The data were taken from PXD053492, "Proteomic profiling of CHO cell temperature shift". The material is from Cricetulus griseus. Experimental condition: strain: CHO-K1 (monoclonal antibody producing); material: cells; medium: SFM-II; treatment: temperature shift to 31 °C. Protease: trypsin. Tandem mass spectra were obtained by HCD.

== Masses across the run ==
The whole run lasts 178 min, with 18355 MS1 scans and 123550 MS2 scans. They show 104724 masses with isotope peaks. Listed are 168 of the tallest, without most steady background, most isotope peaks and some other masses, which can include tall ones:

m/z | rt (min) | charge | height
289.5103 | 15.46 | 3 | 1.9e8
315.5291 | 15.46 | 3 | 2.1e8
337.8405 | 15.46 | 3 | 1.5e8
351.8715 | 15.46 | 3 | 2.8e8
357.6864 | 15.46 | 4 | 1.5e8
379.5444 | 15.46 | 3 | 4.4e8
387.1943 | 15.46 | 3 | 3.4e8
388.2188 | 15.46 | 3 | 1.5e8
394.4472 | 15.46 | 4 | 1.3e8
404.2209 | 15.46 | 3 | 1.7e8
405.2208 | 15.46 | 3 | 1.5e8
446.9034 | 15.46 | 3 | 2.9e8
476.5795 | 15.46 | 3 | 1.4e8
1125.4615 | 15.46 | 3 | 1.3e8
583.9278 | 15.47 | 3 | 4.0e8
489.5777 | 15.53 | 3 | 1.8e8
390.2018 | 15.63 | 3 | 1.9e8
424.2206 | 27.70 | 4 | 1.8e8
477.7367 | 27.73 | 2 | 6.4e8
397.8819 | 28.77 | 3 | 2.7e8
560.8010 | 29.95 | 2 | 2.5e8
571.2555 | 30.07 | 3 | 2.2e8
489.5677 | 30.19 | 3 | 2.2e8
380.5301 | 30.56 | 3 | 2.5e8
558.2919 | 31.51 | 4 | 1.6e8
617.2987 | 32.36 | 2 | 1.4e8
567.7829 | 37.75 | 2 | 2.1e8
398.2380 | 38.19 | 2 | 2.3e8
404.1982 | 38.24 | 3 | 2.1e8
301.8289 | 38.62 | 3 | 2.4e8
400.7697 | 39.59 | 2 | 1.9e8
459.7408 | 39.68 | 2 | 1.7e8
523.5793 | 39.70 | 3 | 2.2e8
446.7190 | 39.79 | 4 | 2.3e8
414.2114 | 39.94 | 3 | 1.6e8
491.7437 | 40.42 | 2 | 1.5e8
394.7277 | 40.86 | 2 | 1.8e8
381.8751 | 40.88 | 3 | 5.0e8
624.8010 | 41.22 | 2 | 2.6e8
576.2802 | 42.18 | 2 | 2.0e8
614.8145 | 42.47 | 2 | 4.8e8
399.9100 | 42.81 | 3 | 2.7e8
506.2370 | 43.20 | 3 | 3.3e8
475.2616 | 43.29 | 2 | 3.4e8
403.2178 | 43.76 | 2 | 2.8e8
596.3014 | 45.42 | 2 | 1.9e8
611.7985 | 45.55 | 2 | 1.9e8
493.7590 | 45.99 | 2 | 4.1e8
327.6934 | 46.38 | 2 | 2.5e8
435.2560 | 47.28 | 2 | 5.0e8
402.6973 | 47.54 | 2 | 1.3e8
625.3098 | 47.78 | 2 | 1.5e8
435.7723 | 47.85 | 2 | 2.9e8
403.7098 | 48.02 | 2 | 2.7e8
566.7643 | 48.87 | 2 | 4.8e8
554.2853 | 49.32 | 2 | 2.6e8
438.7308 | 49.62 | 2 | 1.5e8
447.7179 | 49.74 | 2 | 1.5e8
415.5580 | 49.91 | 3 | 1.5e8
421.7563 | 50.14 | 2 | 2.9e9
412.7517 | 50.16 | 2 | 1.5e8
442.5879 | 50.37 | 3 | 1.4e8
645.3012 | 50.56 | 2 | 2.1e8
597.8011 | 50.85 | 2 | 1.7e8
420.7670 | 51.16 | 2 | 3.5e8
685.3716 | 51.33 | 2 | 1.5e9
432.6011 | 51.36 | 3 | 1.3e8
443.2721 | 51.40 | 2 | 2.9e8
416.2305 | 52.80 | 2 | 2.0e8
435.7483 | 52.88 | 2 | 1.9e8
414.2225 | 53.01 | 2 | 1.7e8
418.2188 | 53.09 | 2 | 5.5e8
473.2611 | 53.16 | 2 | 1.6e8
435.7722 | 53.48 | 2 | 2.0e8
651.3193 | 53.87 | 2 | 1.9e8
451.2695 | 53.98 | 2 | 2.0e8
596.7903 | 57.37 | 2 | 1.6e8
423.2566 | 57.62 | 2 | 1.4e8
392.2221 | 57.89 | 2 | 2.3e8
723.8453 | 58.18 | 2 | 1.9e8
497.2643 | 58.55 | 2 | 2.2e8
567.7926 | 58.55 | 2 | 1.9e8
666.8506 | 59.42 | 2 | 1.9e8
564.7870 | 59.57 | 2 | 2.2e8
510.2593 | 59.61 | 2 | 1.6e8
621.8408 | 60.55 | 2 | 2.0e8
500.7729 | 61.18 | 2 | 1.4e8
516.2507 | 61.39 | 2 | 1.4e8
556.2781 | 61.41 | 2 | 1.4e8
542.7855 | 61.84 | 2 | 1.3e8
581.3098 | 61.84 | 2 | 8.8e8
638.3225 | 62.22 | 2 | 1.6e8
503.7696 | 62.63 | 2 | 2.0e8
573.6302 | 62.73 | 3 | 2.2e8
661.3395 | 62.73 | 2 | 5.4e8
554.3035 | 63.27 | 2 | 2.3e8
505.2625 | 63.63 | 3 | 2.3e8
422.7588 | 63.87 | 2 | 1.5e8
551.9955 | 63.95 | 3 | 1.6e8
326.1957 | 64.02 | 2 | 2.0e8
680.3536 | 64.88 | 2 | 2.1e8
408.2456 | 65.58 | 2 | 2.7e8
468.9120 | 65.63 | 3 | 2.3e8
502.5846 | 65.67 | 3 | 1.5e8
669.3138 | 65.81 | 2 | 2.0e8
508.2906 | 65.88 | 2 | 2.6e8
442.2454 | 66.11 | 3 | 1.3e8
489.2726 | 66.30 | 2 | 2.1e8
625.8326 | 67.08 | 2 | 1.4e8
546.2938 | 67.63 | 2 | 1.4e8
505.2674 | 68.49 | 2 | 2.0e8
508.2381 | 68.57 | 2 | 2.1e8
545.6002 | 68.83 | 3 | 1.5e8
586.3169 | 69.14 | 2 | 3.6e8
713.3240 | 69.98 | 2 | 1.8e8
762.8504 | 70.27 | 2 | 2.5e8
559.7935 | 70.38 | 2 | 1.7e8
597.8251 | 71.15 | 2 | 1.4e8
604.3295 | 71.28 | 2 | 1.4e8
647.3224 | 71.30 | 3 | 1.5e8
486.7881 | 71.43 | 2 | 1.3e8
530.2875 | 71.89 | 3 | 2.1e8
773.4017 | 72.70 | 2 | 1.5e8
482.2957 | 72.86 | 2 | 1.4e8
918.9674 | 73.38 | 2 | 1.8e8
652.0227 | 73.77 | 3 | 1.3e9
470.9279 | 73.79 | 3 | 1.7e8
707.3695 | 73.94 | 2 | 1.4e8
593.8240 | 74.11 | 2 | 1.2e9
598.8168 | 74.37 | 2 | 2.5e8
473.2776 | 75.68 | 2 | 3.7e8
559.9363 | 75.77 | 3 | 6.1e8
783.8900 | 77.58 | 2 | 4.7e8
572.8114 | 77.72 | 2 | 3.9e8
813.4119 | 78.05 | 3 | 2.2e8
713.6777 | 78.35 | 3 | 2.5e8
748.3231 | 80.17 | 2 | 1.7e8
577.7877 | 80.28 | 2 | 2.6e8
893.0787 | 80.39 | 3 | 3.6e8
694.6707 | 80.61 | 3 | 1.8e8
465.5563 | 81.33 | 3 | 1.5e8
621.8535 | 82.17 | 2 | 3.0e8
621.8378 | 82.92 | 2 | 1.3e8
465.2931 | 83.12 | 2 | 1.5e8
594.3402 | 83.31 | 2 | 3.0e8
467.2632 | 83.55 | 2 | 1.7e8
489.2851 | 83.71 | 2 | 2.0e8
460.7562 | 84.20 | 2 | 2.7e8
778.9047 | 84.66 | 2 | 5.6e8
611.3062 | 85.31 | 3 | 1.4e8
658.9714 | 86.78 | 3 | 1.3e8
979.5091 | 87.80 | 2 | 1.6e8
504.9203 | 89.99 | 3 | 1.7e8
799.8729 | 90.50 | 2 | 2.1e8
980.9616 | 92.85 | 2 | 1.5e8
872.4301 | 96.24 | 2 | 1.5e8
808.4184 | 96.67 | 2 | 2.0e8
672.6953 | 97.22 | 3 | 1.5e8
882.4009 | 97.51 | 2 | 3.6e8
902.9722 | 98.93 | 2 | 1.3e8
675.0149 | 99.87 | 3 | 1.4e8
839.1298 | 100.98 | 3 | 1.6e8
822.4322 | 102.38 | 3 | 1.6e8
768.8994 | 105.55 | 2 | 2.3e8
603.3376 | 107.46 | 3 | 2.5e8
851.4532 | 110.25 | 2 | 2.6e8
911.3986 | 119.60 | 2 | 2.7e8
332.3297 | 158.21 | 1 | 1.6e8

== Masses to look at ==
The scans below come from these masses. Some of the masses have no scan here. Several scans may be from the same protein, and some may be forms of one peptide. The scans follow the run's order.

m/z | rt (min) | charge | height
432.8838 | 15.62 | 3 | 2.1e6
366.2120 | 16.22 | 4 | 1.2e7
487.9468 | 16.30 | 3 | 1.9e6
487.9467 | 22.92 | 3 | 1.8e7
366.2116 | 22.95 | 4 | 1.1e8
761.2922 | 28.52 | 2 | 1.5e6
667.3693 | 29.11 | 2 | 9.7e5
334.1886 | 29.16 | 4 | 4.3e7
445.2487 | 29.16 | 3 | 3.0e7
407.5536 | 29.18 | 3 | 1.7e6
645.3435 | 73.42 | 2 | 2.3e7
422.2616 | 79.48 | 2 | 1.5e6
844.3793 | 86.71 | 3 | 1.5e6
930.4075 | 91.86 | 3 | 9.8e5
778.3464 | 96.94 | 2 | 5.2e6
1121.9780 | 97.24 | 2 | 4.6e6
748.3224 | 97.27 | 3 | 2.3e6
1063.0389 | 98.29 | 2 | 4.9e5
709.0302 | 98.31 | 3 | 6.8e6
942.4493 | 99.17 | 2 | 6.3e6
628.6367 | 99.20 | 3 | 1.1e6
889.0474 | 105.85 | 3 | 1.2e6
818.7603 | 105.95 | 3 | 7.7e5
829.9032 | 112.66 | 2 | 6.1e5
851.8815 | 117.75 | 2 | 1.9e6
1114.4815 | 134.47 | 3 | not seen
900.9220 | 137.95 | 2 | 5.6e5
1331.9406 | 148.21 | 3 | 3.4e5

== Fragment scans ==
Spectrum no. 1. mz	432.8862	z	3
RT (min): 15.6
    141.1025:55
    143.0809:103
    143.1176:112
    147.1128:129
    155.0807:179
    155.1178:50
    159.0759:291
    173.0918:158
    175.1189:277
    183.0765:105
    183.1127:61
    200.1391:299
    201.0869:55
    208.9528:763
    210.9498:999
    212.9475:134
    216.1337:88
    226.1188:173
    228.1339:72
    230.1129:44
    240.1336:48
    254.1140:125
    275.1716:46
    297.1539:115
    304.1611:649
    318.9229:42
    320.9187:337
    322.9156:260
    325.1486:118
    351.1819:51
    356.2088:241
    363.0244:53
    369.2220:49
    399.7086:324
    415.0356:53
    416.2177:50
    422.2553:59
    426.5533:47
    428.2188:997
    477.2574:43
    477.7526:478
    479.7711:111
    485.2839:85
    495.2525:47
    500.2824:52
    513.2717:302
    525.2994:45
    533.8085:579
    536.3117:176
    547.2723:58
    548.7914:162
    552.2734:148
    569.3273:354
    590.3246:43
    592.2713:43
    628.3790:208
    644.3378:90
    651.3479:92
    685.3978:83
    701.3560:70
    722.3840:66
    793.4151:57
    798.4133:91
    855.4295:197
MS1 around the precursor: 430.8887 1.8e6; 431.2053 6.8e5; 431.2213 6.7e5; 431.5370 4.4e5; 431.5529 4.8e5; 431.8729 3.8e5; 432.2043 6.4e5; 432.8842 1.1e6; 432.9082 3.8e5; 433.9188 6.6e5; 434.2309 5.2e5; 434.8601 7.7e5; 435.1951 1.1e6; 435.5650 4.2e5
Matches:
  EAAAVGPGPKDER | 0.99
Peak assignments: 173.0918 [a2]; 175.1189 [y1]; 183.0765 [b2-H2O]; 201.0869 [b2]; 228.1339 [internal AVG]; 254.1140 [b3-H2O]; 304.1611 [y2]; 325.1486 [b4-H2O]; 351.1819 [y6²⁺]; 399.7086 [y7²⁺]; 428.2188 [y8²⁺]; 477.7526 [y9²⁺]; 495.2525 [internal PGPKD]; 513.2717 [y10²⁺]; 548.7914 [y11²⁺]; 644.3378 [y5]; 701.3560 [y6]; 798.4133 [y7]; 855.4295 [y8]

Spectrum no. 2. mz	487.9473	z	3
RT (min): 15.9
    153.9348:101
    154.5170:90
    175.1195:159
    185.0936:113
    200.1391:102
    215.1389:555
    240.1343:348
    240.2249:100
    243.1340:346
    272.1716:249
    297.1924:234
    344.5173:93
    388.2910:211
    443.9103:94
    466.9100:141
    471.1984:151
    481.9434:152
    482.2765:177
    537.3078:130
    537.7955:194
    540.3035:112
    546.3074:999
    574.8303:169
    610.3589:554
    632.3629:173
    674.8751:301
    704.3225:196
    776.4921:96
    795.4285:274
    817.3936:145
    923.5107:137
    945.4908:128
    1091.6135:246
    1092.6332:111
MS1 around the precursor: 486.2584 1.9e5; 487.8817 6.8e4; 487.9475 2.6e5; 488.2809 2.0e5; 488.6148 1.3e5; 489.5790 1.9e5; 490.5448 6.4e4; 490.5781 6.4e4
Matches:
  LEKPAKYEDIKK | 0.99
Peak assignments: 200.1391 [internal AK]; 215.1389 [a2]; 243.1340 [b2]; 297.1924 [internal KPA]; 388.2910 [y3]; 481.9434 [precursor-H2O³⁺]; 482.2765 [precursor-NH3³⁺]; 537.3078 [y9-H2O²⁺]; 537.7955 [y9-NH3²⁺]; 546.3074 [y9²⁺]; 610.3589 [y10²⁺]; 632.3629 [y5]; 674.8751 [y11²⁺]; 704.3225 [internal PAKYED]; 795.4285 [y6]; 923.5107 [y7]; 1091.6135 [y9]

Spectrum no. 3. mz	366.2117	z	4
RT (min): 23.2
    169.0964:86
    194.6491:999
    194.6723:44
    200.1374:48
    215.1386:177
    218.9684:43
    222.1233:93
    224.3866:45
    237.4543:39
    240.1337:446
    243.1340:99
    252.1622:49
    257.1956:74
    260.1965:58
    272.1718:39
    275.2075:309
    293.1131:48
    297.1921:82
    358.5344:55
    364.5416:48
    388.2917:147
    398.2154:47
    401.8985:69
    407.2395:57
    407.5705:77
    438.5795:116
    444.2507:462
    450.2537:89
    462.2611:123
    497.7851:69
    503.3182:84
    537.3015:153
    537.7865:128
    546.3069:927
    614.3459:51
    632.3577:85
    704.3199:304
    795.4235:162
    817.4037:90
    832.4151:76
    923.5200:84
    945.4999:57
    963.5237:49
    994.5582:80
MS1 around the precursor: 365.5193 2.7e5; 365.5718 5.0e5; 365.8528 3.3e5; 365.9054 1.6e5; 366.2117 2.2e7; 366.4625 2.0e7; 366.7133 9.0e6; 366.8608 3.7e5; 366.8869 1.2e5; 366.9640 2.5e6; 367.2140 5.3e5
Same neutral mass as scan 2, at another charge, but 7 min later. Shared peaks include that scan's b2, y3, y5, y6, y7 and y9²⁺.
Matches:
  LEKPAKYEDIKK | 0.99
Peak assignments: 169.0964 [internal PA]; 194.6491 [y3²⁺]; 200.1374 [internal AK]; 215.1386 [a2]; 243.1340 [b2]; 252.1622 [y4²⁺]; 257.1956 [y2-H2O]; 275.2075 [y2]; 293.1131 [internal YE]; 297.1921 [internal KPA]; 364.5416 [y9³⁺]; 388.2917 [y3]; 398.2154 [y6²⁺]; 407.2395 [y10³⁺]; 407.5705 [y10³⁺ iso1]; 450.2537 [y11³⁺]; 462.2611 [y7²⁺]; 497.7851 [y8²⁺]; 503.3182 [y4]; 537.3015 [y9-H2O²⁺]; 546.3069 [y9²⁺]; 614.3459 [y5-H2O]; 632.3577 [y5]; 704.3199 [internal PAKYED]; 795.4235 [y6]; 923.5200 [y7]; 994.5582 [y8]

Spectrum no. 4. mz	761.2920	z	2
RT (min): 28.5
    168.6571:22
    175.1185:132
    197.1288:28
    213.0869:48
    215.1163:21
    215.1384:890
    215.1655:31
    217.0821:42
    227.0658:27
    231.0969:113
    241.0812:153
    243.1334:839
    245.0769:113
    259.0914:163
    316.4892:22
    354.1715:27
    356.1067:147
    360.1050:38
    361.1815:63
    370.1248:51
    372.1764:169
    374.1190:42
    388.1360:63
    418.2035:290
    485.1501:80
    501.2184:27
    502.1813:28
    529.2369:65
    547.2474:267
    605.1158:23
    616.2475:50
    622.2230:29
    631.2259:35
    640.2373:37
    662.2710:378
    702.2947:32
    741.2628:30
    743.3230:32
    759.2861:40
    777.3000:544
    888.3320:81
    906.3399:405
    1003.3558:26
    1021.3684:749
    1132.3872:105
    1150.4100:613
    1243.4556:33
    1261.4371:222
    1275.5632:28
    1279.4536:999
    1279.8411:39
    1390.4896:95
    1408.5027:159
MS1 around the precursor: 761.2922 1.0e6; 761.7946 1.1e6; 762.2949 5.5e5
Matches:
  LEEEDEDDEGGER | 0.99
Peak assignments: 175.1185 [y1]; 215.1384 [a2]; 217.0821 [internal ED-CO]; 227.0658 [internal ED-H2O]; 231.0969 [internal EE-CO]; 241.0812 [internal EE-H2O]; 243.1334 [b2]; 245.0769 [internal ED]; 259.0914 [internal EE]; 356.1067 [internal EED-H2O]; 360.1050 [internal DED]; 361.1815 [y3]; 370.1248 [internal EEE-H2O]; 372.1764 [b3]; 374.1190 [internal EED]; 388.1360 [internal EEE]; 418.2035 [y4]; 501.2184 [b4]; 502.1813 [y9-H2O²⁺]; 529.2369 [y5-H2O]; 547.2474 [y5]; 616.2475 [b5]; 631.2259 [y11-H2O²⁺]; 662.2710 [y6]; 759.2861 [y7-H2O]; 777.3000 [y7]; 888.3320 [y8-H2O]; 906.3399 [y8]; 1003.3558 [y9-H2O]; 1021.3684 [y9]; 1150.4100 [y10]; 1261.4371 [y11-H2O]; 1279.4536 [y11]; 1390.4896 [y12-H2O]; 1408.5027 [y12]

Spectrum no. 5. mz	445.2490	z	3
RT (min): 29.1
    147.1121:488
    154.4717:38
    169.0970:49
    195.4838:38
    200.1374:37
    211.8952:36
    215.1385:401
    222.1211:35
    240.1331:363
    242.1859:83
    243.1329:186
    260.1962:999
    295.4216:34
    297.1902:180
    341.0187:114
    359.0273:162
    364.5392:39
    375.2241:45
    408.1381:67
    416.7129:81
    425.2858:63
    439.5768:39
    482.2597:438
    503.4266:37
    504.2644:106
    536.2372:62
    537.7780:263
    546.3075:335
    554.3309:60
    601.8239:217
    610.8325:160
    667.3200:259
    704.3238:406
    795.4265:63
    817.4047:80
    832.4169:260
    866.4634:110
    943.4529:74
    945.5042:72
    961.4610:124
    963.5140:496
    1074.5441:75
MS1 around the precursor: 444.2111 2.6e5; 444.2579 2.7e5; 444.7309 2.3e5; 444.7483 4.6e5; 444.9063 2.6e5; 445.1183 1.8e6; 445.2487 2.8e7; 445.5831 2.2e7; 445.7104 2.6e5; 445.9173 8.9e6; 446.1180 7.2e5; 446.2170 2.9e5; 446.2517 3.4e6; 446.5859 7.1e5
Against scan 3, this peptide measures about 128.09 Da lighter. Recurring here: scan 3's b2. Shifted by that mass: scan 3's y2 to 147.1121 (y1 here), y3 to 260.1962 (y2 here), y4 to 375.2241 (y3 here), y5 to 504.2644 (y4 here), y6 to 667.3200 (y5 here).
Matches:
  LEKPAKYEDIK | 0.99
Peak assignments: 147.1121 [y1]; 169.0970 [internal PA]; 200.1374 [internal AK]; 215.1385 [a2]; 242.1859 [y2-H2O]; 243.1329 [b2]; 260.1962 [y2]; 297.1902 [internal KPA]; 364.5392 [y9³⁺]; 375.2241 [y3]; 408.1381 [internal YED]; 425.2858 [internal KPAK]; 439.5768 [precursor-NH3³⁺]; 482.2597 [y8²⁺]; 504.2644 [y4]; 536.2372 [internal KYED]; 537.7780 [b9²⁺]; 546.3075 [y9²⁺]; 601.8239 [y10-H2O²⁺]; 610.8325 [y10²⁺]; 667.3200 [y5]; 704.3238 [internal PAKYED]; 795.4265 [y6]; 866.4634 [y7]; 945.5042 [y8-H2O]; 963.5140 [y8]; 1074.5441 [b9]

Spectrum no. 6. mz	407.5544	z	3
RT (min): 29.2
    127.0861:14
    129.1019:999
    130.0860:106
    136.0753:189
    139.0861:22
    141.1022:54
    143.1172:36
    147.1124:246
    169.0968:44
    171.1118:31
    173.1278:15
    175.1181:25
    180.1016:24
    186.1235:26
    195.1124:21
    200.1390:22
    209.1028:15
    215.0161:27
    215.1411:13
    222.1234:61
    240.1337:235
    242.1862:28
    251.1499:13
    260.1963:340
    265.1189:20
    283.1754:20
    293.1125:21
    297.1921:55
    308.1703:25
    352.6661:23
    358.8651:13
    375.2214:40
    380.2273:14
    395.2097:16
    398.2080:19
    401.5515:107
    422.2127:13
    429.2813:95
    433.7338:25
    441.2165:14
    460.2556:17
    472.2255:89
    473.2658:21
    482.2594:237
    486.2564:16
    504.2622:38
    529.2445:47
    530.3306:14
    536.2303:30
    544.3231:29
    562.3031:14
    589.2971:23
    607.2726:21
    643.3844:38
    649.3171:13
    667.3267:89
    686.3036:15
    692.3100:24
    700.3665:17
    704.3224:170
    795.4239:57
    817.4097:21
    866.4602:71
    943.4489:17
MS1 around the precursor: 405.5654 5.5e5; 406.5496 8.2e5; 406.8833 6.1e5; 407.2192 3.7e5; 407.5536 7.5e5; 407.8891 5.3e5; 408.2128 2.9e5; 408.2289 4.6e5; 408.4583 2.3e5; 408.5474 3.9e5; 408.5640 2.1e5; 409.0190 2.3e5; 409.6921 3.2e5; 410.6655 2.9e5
Relative to scan 5, this peptide measures about 113.08 Da lighter. The two peak together, so the shorter may have broken off the longer in the ion source. The peaks in common include scan 5's y1, y2, y3, y4, y5, y6, y7 and y8²⁺.
Matches:
  EKPAKYEDIK | 0.99
Peak assignments: 129.1019 [y1-H2O]; 130.0860 [y1-NH3]; 136.0753 [imm. Y]; 147.1124 [y1]; 169.0968 [b3-H2O²⁺]; 200.1390 [internal AK]; 240.1337 [b2-H2O]; 242.1862 [y2-H2O]; 260.1963 [y2]; 265.1189 [internal YE-CO]; 293.1125 [internal YE]; 297.1921 [internal KPA]; 375.2214 [y3]; 401.5515 [precursor-H2O³⁺]; 433.7338 [y7²⁺]; 460.2556 [internal PAKY]; 472.2255 [b8-H2O²⁺]; 482.2594 [y8²⁺]; 486.2564 [y4-H2O]; 504.2622 [y4]; 536.2303 [internal KYED]; 589.2971 [internal PAKYE]; 649.3171 [y5-H2O]; 667.3267 [y5]; 700.3665 [b6-NH3]; 704.3224 [internal PAKYED]; 795.4239 [y6]; 866.4602 [y7]; 943.4489 [b8-H2O]

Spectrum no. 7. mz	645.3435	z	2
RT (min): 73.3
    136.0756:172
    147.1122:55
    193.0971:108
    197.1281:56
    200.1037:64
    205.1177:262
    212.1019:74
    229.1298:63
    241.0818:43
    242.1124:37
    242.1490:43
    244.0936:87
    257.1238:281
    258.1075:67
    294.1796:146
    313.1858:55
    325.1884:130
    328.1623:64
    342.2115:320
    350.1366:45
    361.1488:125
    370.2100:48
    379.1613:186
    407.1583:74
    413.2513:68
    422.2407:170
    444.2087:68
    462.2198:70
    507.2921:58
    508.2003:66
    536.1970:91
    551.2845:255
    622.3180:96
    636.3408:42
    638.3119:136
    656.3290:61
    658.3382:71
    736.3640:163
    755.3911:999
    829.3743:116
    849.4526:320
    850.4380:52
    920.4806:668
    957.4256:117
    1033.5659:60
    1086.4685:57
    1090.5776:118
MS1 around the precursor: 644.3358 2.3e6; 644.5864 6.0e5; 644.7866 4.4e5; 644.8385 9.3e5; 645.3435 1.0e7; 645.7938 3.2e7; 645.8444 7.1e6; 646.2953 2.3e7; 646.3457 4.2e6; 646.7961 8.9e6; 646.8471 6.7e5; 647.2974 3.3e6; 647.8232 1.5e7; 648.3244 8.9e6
Matches:
  AGAGIALNDNFVK | 0.98
Peak assignments: 147.1122 [y1]; 200.1037 [b3]; 229.1298 [a4]; 242.1490 [internal AGI]; 257.1238 [b4]; 313.1858 [internal AGIA]; 342.2115 [a5]; 370.2100 [b5]; 507.2921 [y4]; 622.3180 [y5]; 636.3408 [precursor-H2O²⁺]; 736.3640 [y6]; 849.4526 [y7]; 920.4806 [y8]; 1033.5659 [y9]; 1090.5776 [y10]

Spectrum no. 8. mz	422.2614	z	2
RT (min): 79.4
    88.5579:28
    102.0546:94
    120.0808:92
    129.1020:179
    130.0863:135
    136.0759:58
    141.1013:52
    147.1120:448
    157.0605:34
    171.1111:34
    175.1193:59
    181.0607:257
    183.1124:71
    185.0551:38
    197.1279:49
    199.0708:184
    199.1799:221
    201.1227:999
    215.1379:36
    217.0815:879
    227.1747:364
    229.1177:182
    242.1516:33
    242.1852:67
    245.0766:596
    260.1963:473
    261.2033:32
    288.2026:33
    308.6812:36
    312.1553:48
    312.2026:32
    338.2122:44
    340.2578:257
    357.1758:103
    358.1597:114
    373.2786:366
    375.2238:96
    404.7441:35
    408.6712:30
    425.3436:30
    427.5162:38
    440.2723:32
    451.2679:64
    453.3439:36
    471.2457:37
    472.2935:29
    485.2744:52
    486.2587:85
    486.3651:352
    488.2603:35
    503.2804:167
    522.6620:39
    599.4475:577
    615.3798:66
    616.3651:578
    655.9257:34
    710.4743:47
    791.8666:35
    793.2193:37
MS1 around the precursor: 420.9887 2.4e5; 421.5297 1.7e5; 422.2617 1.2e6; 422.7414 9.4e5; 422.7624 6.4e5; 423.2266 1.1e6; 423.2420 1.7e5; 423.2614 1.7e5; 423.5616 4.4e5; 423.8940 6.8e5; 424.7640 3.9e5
Matches:
  DIELLLK | 0.95
Peak assignments: 102.0546 [imm. E]; 129.1020 [y1-H2O]; 130.0863 [y1-NH3]; 147.1120 [y1]; 201.1227 [a2]; 229.1177 [b2]; 242.1852 [y2-H2O]; 260.1963 [y2]; 340.2578 [internal LLL]; 358.1597 [b3]; 373.2786 [y3]; 471.2457 [b4]; 486.3651 [y4]; 710.4743 [y6-H2O]

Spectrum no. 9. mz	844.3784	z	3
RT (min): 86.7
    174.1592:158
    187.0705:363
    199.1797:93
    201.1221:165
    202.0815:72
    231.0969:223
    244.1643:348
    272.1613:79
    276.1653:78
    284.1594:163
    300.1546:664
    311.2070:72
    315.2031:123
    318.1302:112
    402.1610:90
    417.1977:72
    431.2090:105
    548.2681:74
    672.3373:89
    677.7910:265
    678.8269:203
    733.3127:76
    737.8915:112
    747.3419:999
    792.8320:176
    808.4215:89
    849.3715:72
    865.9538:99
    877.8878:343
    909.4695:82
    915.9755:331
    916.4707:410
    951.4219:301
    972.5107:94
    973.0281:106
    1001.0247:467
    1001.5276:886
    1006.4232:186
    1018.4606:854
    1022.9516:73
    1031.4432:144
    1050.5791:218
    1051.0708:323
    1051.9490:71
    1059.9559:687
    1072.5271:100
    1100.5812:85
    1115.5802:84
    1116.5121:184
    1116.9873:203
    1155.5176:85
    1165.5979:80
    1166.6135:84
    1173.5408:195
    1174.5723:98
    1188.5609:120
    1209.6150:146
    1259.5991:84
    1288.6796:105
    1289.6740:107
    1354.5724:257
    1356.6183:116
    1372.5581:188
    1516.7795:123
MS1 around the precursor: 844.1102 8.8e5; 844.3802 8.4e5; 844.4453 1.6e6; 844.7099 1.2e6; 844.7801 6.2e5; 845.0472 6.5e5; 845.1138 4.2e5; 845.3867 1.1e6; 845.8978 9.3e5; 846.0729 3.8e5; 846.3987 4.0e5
Matches:
  GELLGC[Carbamidomethyl]FGLTEPNHGSDPGGMETR | 0.99
Peak assignments: 187.0705 [b2]; 272.1613 [a3]; 276.1653 [y2]; 300.1546 [b3]; 677.7910 [y13²⁺]; 733.3127 [y14-H2O²⁺]; 747.3419 [y7]; 792.8320 [y15²⁺]; 849.3715 [y16²⁺]; 877.8878 [y17²⁺]; 951.4219 [y18²⁺]; 1006.4232 [y10]; 1031.4432 [y19²⁺]; 1059.9559 [y20²⁺]; 1354.5724 [y13]
Probably co-isolated: ISTEVGITNVDLSTVDKDQSIAPK [z=3] - 201.1221 [b2]; 244.1643 [y2]; 315.2031 [y3]; 431.2090 [b4]; 1001.5276 [y9]; 1516.7795 [y14]

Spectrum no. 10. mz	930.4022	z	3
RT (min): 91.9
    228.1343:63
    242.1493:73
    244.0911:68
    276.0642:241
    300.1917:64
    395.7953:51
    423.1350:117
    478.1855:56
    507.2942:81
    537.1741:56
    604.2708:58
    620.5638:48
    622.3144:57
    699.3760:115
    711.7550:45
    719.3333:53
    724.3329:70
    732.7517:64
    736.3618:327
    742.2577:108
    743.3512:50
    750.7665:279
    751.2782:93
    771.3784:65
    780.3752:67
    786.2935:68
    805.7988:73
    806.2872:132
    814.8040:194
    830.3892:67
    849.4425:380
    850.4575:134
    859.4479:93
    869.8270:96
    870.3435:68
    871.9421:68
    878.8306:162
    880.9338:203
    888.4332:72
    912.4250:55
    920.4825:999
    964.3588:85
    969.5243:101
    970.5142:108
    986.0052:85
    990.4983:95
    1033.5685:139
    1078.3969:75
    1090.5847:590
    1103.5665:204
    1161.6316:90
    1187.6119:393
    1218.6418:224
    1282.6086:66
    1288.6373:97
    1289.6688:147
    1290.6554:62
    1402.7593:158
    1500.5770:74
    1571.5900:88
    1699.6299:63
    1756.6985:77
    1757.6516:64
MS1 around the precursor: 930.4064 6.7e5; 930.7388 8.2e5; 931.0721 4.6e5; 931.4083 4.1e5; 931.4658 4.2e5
Against scan 7, this peptide measures about 1499.51 Da heavier. Shared peaks include that scan's y4, y5, y6, y7, y8, y9 and y10. Shifted by that mass: scan 7's b3 to 1699.6299 (b16 here).
Matches:
  C[Carbamidomethyl]DFNSDSHSSTFDAGAGIALNDNFVK | 0.99
Peak assignments: 228.1343 [internal LN]; 242.1493 [internal AGI]; 244.0911 [internal DAG]; 276.0642 [b2]; 423.1350 [b3]; 507.2942 [y4]; 537.1741 [b4]; 622.3144 [y5]; 719.3333 [y6-NH3]; 736.3618 [y6]; 742.2577 [b13-NH3²⁺]; 750.7665 [b13²⁺]; 786.2935 [b14²⁺]; 805.7988 [b15-H2O²⁺]; 806.2872 [b15-NH3²⁺]; 814.8040 [b15²⁺]; 849.4425 [y7]; 869.8270 [b17-H2O²⁺]; 878.8306 [b17²⁺]; 920.4825 [y8]; 1033.5685 [y9]; 1090.5847 [y10]; 1161.6316 [y11]; 1218.6418 [y12]; 1289.6688 [y13]; 1571.5900 [b14]; 1699.6299 [b16]

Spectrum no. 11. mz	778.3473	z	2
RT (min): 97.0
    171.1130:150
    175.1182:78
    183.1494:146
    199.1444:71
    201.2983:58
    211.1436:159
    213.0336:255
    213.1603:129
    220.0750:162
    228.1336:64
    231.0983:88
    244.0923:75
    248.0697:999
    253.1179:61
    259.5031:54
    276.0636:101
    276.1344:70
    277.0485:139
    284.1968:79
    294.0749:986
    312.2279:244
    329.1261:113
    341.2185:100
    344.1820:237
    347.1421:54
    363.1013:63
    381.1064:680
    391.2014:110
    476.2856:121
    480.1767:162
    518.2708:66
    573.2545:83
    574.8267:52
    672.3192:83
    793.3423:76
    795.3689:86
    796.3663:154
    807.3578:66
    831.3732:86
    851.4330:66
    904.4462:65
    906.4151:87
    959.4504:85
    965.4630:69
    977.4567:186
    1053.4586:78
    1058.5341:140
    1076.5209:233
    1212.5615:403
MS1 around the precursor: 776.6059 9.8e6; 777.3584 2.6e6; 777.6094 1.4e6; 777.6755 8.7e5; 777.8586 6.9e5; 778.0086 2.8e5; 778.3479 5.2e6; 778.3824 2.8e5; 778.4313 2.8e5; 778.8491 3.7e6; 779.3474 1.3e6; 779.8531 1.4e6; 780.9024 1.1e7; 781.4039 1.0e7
Matches:
  GILGYTEDQVVSC[Carbamidomethyl]D | 0.99
Peak assignments: 171.1130 [b2]; 276.0636 [y2-H2O]; 284.1968 [b3]; 294.0749 [y2]; 341.2185 [b4]; 363.1013 [y3-H2O]; 381.1064 [y3]; 480.1767 [y4]; 959.4504 [b9-H2O]; 977.4567 [b9]; 1076.5209 [b10]

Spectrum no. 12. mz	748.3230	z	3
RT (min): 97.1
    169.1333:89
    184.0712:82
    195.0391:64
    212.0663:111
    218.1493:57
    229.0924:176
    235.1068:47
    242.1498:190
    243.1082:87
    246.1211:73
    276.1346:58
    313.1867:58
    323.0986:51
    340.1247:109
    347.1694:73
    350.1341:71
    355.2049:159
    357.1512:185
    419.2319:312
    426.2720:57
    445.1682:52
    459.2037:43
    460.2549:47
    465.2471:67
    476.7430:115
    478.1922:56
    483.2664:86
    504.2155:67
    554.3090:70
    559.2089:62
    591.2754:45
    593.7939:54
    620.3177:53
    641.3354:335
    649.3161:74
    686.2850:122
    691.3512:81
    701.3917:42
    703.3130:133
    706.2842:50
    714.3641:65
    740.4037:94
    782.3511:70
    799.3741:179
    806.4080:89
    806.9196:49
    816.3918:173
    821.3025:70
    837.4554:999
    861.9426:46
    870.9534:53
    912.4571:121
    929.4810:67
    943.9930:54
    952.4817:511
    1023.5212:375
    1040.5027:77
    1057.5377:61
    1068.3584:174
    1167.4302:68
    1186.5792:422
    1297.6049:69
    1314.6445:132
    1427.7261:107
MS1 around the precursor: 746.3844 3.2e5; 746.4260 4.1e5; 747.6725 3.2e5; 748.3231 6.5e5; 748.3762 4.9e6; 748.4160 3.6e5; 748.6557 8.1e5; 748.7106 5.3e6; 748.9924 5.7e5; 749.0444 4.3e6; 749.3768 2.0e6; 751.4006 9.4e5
Matches:
  GILGYTEDQVVSC[Carbamidomethyl]DFNSDSH | 0.90
Peak assignments: 243.1082 [y2]; 340.1247 [y3-H2O]; 445.1682 [y4]; 559.2089 [y5]; 706.2842 [y6]; 821.3025 [y7]; 1068.3584 [y9]; 1167.4302 [y10]

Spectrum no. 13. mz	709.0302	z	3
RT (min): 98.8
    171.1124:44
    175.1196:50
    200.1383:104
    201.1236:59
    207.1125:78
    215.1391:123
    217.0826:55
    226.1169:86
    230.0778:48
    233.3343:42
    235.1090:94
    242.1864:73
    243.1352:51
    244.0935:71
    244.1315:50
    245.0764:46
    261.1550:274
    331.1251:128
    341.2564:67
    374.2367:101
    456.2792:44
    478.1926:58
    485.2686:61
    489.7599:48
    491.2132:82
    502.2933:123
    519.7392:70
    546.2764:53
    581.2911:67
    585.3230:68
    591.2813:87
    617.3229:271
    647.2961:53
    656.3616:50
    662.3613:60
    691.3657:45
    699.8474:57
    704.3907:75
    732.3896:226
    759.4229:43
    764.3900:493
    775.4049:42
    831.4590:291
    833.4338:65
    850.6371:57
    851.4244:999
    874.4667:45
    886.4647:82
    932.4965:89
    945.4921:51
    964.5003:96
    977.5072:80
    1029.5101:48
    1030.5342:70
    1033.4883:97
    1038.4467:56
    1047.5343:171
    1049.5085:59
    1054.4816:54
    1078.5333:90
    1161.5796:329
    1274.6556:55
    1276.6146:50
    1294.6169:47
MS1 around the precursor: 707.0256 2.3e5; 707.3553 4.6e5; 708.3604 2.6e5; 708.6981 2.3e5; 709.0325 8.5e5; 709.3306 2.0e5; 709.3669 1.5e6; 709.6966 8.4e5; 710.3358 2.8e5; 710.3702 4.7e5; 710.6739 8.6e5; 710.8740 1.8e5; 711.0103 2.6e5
Matches:
  IKVDEFVTDNLSFDQINK | 0.99
Peak assignments: 201.1236 [internal VT]; 207.1125 [internal SF-CO]; 217.0826 [internal TD]; 230.0778 [internal DN]; 235.1090 [internal SF]; 242.1864 [b2]; 243.1352 [y4-NH3²⁺]; 244.0935 [internal DQ]; 244.1315 [y2-NH3]; 245.0764 [internal DE]; 261.1550 [y2]; 331.1251 [internal TDN]; 341.2564 [b3]; 374.2367 [y3]; 456.2792 [b4]; 478.1926 [internal SFDQ]; 485.2686 [y4-NH3]; 491.2132 [internal VDEF]; 502.2933 [y4]; 581.2911 [b10²⁺]; 585.3230 [b5]; 617.3229 [y5]; 704.3907 [a6]; 732.3896 [b6]; 764.3900 [y6]; 831.4590 [b7]; 851.4244 [y7]; 932.4965 [b8]; 964.5003 [y8]; 1029.5101 [b9-H2O]; 1047.5343 [b9]; 1078.5333 [y9]; 1161.5796 [b10]; 1274.6556 [b11]; 1276.6146 [y11-H2O]; 1294.6169 [y11]

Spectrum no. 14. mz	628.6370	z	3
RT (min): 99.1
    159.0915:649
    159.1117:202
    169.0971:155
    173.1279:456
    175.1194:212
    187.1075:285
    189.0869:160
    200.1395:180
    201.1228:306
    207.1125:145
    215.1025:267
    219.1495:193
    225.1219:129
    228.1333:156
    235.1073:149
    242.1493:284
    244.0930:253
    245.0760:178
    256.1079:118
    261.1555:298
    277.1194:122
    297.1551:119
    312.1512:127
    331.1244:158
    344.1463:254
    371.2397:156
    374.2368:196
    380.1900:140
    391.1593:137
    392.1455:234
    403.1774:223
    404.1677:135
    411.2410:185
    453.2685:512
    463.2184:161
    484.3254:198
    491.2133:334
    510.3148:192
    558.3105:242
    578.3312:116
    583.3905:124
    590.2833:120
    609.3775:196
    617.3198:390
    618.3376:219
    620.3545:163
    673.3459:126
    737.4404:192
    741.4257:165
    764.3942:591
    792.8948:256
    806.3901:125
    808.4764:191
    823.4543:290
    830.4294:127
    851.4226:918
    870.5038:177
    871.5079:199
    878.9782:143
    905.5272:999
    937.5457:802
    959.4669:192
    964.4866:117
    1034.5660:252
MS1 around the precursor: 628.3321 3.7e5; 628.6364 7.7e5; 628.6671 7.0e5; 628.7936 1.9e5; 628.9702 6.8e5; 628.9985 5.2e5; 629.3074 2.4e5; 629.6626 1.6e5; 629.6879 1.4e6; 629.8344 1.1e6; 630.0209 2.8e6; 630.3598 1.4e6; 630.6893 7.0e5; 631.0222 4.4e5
Against scan 13, the neutral mass is about 241.18 Da lighter. Shared peaks include that scan's y2, y3, y5, y6 and y7. Moved by the same mass: that scan's b4 to 215.1025 (b2 here), b5 to 344.1463 (b3 here), b6 to 491.2133 (b4 here), b7 to 590.2833 (b5 here).
Matches:
  VDEFVTDNLSFDQINK | 0.99
Peak assignments: 187.1075 [a2]; 215.1025 [b2]; 261.1555 [y2]; 331.1244 [internal TDN]; 344.1463 [b3]; 374.2368 [y3]; 391.1593 [internal FDQ]; 392.1455 [internal DEF]; 463.2184 [a4]; 491.2133 [b4]; 590.2833 [b5]; 617.3198 [y5]; 764.3942 [y6]; 851.4226 [y7]
Probably co-isolated: TVNELQNLTSAEVIVPR [z=3] - 175.1194 [y1]; 201.1228 [b2]; 371.2397 [y3]; 484.3254 [y4]; 583.3905 [y5]; 870.5038 [y8]

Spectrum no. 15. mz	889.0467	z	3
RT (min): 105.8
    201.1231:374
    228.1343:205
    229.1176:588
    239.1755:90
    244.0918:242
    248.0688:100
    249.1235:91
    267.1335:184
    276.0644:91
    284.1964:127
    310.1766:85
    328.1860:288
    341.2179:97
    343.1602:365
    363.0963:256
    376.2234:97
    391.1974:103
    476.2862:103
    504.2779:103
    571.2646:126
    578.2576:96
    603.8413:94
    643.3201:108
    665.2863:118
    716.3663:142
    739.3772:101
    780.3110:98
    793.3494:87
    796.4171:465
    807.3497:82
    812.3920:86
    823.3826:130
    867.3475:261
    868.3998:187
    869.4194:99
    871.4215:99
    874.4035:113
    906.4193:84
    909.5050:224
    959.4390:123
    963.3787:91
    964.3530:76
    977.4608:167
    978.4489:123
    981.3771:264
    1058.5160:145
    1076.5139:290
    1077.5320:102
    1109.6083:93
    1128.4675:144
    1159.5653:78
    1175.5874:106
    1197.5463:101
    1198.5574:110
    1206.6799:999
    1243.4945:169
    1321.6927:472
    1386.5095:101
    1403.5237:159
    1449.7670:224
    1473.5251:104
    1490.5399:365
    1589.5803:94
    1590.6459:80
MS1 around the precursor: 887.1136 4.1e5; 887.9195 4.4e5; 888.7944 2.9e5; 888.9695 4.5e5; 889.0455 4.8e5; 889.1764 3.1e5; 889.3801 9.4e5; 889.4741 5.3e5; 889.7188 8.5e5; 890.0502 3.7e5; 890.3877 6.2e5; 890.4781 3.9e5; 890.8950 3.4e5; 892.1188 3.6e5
Relative to scan 12, this peptide measures about 422.17 Da heavier. Moved by the same mass: scan 12's y2 to 665.2863 (y6 here), y4 to 867.3475 (y8 here), y5 to 981.3771 (y9 here), y6 to 1128.4675 (y10 here), y7 to 1243.4945 (y11 here).
Matches:
  GILGYTEDQVVSC[Carbamidomethyl]DFNSDSHSSTF | 0.99
Peak assignments: 249.1235 [y2-H2O]; 267.1335 [y2]; 284.1964 [b3]; 341.2179 [b4]; 343.1602 [internal DQV]; 363.0963 [internal SC[Carbamidomethyl]D]; 476.2862 [a5]; 504.2779 [b5]; 578.2576 [y5]; 665.2863 [y6]; 716.3663 [b7-H2O]; 780.3110 [y7]; 867.3475 [y8]; 959.4390 [b9-H2O]; 963.3787 [y9-H2O]; 964.3530 [y9-NH3]; 977.4608 [b9]; 981.3771 [y9]; 1058.5160 [b10-H2O]; 1076.5139 [b10]; 1128.4675 [y10]; 1175.5874 [b11]; 1243.4945 [y11]; 1386.5095 [y12-NH3]; 1403.5237 [y12]; 1473.5251 [y13-NH3]; 1490.5399 [y13]

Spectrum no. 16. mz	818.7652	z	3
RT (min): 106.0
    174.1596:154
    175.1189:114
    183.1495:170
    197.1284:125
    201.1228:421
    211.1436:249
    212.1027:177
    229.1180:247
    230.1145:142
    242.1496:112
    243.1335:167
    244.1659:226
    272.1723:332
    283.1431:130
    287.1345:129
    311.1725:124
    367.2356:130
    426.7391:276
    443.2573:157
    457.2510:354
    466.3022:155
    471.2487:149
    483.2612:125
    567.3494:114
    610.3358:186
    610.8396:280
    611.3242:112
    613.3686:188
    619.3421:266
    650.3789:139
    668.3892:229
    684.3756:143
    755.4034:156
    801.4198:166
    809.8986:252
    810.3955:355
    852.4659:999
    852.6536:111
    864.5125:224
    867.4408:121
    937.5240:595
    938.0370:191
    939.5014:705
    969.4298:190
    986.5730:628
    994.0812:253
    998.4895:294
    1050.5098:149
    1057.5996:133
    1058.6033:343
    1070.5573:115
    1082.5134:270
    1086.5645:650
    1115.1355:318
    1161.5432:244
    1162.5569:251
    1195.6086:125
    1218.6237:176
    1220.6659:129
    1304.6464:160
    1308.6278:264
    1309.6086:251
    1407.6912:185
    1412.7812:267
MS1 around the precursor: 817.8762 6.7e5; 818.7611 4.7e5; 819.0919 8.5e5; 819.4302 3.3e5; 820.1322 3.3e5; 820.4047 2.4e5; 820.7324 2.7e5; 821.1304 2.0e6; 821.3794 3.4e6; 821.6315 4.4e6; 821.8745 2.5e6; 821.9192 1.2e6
Matches:
  PLVGVTTPVTGQSMFSPANIGQPR | 0.99
Peak assignments: 175.1189 [y1]; 183.1495 [a2]; 211.1436 [b2]; 272.1723 [y2]; 287.1345 [internal TGQ]; 367.2356 [b4]; 426.7391 [y8²⁺]; 457.2510 [y4]; 466.3022 [b5]; 567.3494 [b6]; 650.3789 [b7-H2O]; 668.3892 [b7]; 684.3756 [y6]; 755.4034 [y7]; 852.4659 [y8]; 864.5125 [b9]; 939.5014 [y9]; 1086.5645 [y10]; 1220.6659 [b13-NH3]; 1304.6464 [y12]

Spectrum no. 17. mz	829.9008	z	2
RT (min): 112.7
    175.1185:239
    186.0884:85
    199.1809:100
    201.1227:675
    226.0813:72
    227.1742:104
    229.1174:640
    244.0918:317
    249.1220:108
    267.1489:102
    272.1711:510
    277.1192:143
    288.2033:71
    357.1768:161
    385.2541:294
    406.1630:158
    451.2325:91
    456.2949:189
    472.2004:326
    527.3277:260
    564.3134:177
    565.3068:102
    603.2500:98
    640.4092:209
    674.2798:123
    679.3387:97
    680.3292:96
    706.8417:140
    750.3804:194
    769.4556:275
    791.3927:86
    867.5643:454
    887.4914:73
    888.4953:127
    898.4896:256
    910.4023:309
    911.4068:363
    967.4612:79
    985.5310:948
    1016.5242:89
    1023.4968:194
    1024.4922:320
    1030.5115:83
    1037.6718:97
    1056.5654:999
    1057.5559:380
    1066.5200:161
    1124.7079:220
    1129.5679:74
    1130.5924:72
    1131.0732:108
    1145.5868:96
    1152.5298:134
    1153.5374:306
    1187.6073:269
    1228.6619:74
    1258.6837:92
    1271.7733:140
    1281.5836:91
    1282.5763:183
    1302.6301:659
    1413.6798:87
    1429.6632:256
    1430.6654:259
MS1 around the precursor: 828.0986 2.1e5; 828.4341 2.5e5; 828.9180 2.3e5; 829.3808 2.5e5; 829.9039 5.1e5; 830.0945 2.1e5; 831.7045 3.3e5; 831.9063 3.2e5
Matches:
  DLQDMASEEIAALPR | 0.99
Peak assignments: 175.1185 [y1]; 201.1227 [a2]; 229.1174 [b2]; 244.0918 [internal QD]; 272.1711 [y2]; 357.1768 [b3]; 385.2541 [y3]; 456.2949 [y4]; 472.2004 [b4]; 527.3277 [y5]; 603.2500 [b5]; 640.4092 [y6]; 674.2798 [b6]; 706.8417 [y13-H2O²⁺]; 769.4556 [y7]; 898.4896 [y8]; 985.5310 [y9]; 1056.5654 [y10]; 1187.6073 [y11]; 1302.6301 [y12]; 1413.6798 [y13-NH3]
Probably co-isolated: VEFEELC[Carbamidomethyl]ADLFER [z=2] - 451.2325 [y3]; 564.3134 [y4]; 679.3387 [y5]; 750.3804 [y6]; 910.4023 [y7]; 1023.4968 [y8]; 1152.5298 [y9]

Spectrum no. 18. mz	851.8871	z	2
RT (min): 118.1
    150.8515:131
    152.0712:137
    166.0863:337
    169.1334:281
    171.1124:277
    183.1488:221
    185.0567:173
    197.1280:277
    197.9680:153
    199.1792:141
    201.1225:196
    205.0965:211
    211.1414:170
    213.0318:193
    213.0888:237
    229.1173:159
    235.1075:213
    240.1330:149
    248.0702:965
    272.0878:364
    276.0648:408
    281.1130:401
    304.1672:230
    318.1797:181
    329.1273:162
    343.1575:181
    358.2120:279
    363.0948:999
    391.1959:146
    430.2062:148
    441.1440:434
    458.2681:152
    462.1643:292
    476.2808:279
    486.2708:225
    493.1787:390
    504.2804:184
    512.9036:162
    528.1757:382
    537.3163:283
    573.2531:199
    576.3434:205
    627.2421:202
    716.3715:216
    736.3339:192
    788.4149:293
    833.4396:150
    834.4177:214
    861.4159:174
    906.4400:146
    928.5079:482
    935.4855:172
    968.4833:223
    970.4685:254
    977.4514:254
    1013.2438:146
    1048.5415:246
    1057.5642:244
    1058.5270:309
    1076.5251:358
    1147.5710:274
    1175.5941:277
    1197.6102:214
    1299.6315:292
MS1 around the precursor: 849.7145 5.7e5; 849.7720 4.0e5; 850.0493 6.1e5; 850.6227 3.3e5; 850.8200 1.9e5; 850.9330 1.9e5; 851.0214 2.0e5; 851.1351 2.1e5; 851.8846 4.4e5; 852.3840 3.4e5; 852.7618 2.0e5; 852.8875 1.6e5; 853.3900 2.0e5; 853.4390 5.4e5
Relative to scan 11, this peptide measures about 147.08 Da heavier. The peaks in common include that scan's b2, b9 and b10. Moved by the same mass: scan 11's y2 to 441.1440 (y3 here), y3 to 528.1757 (y4 here), y4 to 627.2421 (y5 here).
Matches:
  GILGYTEDQVVSC[Carbamidomethyl]DF | 0.99
Peak assignments: 166.0863 [y1]; 171.1124 [b2]; 281.1130 [y2]; 363.0948 [internal SC[Carbamidomethyl]D]; 441.1440 [y3]; 462.1643 [internal VSC[Carbamidomethyl]D]; 486.2708 [b5-H2O]; 504.2804 [b5]; 528.1757 [y4]; 627.2421 [y5]; 977.4514 [b9]; 1076.5251 [b10]; 1175.5941 [b11]

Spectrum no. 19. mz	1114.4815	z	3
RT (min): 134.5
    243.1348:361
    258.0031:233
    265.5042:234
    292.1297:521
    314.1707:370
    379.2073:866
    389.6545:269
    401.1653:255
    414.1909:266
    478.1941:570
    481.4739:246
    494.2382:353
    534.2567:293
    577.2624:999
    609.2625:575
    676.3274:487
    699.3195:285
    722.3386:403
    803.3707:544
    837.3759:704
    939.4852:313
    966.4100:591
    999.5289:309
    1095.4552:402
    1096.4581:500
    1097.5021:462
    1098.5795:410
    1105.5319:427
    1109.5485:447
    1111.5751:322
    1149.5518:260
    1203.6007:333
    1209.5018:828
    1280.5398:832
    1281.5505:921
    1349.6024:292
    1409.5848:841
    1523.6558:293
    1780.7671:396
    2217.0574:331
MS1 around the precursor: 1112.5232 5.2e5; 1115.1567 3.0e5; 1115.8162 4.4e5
Matches:
  ADYQVVDDEIEANVEEIEANEEDIDDGFR | 0.99
Peak assignments: 243.1348 [internal EI]; 292.1297 [internal YQ]; 314.1707 [internal VVD]; 379.2073 [y3]; 401.1653 [internal IDDG]; 478.1941 [b4]; 494.2382 [y4]; 577.2624 [b5]; 609.2625 [y5]; 676.3274 [b6]; 722.3386 [y6]; 837.3759 [y7]; 966.4100 [y8]; 1095.4552 [y9]; 1096.4581 [y9 iso1]; 1209.5018 [y10]; 1280.5398 [y11]; 1281.5505 [y11 iso1]; 1409.5848 [y12]; 1780.7671 [y15]

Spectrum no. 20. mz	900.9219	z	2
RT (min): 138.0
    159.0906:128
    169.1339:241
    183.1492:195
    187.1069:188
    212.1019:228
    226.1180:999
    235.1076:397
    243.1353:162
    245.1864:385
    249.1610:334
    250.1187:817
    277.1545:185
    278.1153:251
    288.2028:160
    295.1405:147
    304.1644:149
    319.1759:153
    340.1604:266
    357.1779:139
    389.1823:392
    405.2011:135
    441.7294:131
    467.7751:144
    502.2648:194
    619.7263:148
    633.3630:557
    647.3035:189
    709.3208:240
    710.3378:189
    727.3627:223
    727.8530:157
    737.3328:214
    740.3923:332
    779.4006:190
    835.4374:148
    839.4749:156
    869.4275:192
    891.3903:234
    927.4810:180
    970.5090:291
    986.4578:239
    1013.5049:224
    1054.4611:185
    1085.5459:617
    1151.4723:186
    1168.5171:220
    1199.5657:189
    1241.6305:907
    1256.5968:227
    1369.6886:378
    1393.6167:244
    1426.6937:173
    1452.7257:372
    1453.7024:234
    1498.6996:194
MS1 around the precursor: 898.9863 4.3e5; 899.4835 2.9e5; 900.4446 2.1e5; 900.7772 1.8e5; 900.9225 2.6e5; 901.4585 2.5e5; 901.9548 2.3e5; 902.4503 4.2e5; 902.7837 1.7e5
Matches:
  NYPNTFWMNPQYLI | 0.99
Peak assignments: 159.0906 [imm. W]; 245.1864 [y2]; 250.1187 [a2]; 278.1153 [b2]; 389.1823 [internal PQY]; 633.3630 [y5]; 737.3328 [b6]; 1054.4611 [b8]; 1151.4723 [b9-NH3]; 1168.5171 [b9]; 1393.6167 [b11]; 1426.6937 [y11]

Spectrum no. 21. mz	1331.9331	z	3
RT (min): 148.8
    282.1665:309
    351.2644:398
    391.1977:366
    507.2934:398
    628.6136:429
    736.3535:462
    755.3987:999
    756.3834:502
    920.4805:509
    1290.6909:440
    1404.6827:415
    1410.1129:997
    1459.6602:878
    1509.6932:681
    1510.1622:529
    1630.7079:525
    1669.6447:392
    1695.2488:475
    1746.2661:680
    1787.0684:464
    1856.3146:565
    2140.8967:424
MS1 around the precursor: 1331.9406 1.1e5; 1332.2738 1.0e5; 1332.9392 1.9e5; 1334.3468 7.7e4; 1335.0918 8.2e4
Against scan 10, this peptide measures about 1204.59 Da heavier. The peaks in common include scan 10's y4, y6 and y8.
Matches:
  GILGYTEDQVVSCDFNSDSHSSTFDAGAGIALNDNFVK | 0.60
Peak assignments: 507.2934 [y4]; 736.3535 [y6]; 920.4805 [y8]; 1410.1129 [y27²⁺]; 1459.6602 [y28²⁺]; 1630.7079 [y31²⁺]; 1695.2488 [y32²⁺]

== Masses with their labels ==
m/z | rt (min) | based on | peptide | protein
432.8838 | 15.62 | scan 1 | EAAAVGPGPKDER | Sympk
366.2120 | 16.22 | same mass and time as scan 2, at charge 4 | LEKPAKYEDIKK | GAPDH
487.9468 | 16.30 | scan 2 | LEKPAKYEDIKK | GAPDH
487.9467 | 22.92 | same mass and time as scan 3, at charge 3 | LEKPAKYEDIKK | GAPDH
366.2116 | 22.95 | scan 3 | LEKPAKYEDIKK | GAPDH
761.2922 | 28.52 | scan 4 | LEEEDEDDEGGER | Capn2
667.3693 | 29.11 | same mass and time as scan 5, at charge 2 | LEKPAKYEDIK | GAPDH
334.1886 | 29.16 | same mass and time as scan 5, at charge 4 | LEKPAKYEDIK | GAPDH
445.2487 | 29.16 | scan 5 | LEKPAKYEDIK | GAPDH
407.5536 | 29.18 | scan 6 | EKPAKYEDIK | GAPDH
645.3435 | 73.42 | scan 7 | AGAGIALNDNFVK | GAPDH
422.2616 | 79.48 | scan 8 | DIELLLK | Sympk
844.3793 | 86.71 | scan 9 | GELLGC[Carbamidomethyl]FGLTEPNHGSDPGGMETR | Glutaryl-CoA dehydrogenase, mitochondrial (A0A8C2M4Z8)
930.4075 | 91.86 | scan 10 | C[Carbamidomethyl]DFNSDSHSSTFDAGAGIALNDNFVK | GAPDH
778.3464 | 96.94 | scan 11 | GILGYTEDQVVSC[Carbamidomethyl]D | GAPDH
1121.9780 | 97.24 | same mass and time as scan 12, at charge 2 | GILGYTEDQVVSC[Carbamidomethyl]DFNSDSH | GAPDH
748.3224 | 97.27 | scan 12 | GILGYTEDQVVSC[Carbamidomethyl]DFNSDSH | GAPDH
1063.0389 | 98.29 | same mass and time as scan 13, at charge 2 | IKVDEFVTDNLSFDQINK | Adh5
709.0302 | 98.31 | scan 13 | IKVDEFVTDNLSFDQINK | Adh5
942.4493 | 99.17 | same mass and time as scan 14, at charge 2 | VDEFVTDNLSFDQINK | Adh5
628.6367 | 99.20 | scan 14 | VDEFVTDNLSFDQINK | Adh5
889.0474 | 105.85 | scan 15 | GILGYTEDQVVSC[Carbamidomethyl]DFNSDSHSSTF | GAPDH
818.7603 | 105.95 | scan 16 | PLVGVTTPVTGQSMFSPANIGQPR | Nup35
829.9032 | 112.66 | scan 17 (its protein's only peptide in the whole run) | DLQDMASEEIAALPR | Mrps14 (rests on one peptide)
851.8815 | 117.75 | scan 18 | GILGYTEDQVVSC[Carbamidomethyl]DF | GAPDH
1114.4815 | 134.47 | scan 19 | ADYQVVDDEIEANVEEIEANEEDIDDGFR | Capn2
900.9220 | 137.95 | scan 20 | NYPNTFWMNPQYLI | Capn2
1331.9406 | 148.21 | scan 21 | GILGYTEDQVVSCDFNSDSHSSTFDAGAGIALNDNFVK (uncertain) | GAPDH, if the peptide is right

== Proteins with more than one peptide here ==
- Scans 1 and 8: 2 peptides of Symplekin (Sympk, A0A9J7JRV5). These scans cover residues 115-121 and 1250-1262 of its 1295 residues.
- Scans 2, 3, 5, 6, 7, 10, 11, 12, 15 and 18: 9 peptides of Glyceraldehyde-3-phosphate dehydrogenase (GAPDH, P17244). These scans cover residues 247-258 and 270-307 of its 333 residues. Scan 21 may belong here too.
- Scans 4, 19 and 20: 3 peptides of Calpain-2 catalytic subunit (Capn2, A0A9J7GZ09). These scans cover residues 376-389, 391-403 and 507-535 of its 705 residues.
- Scans 13 and 14: 2 peptides of S-(hydroxymethyl)glutathione dehydrogenase (Adh5, A0A061ILB4). These scans cover residues 340-357 of its 374 residues.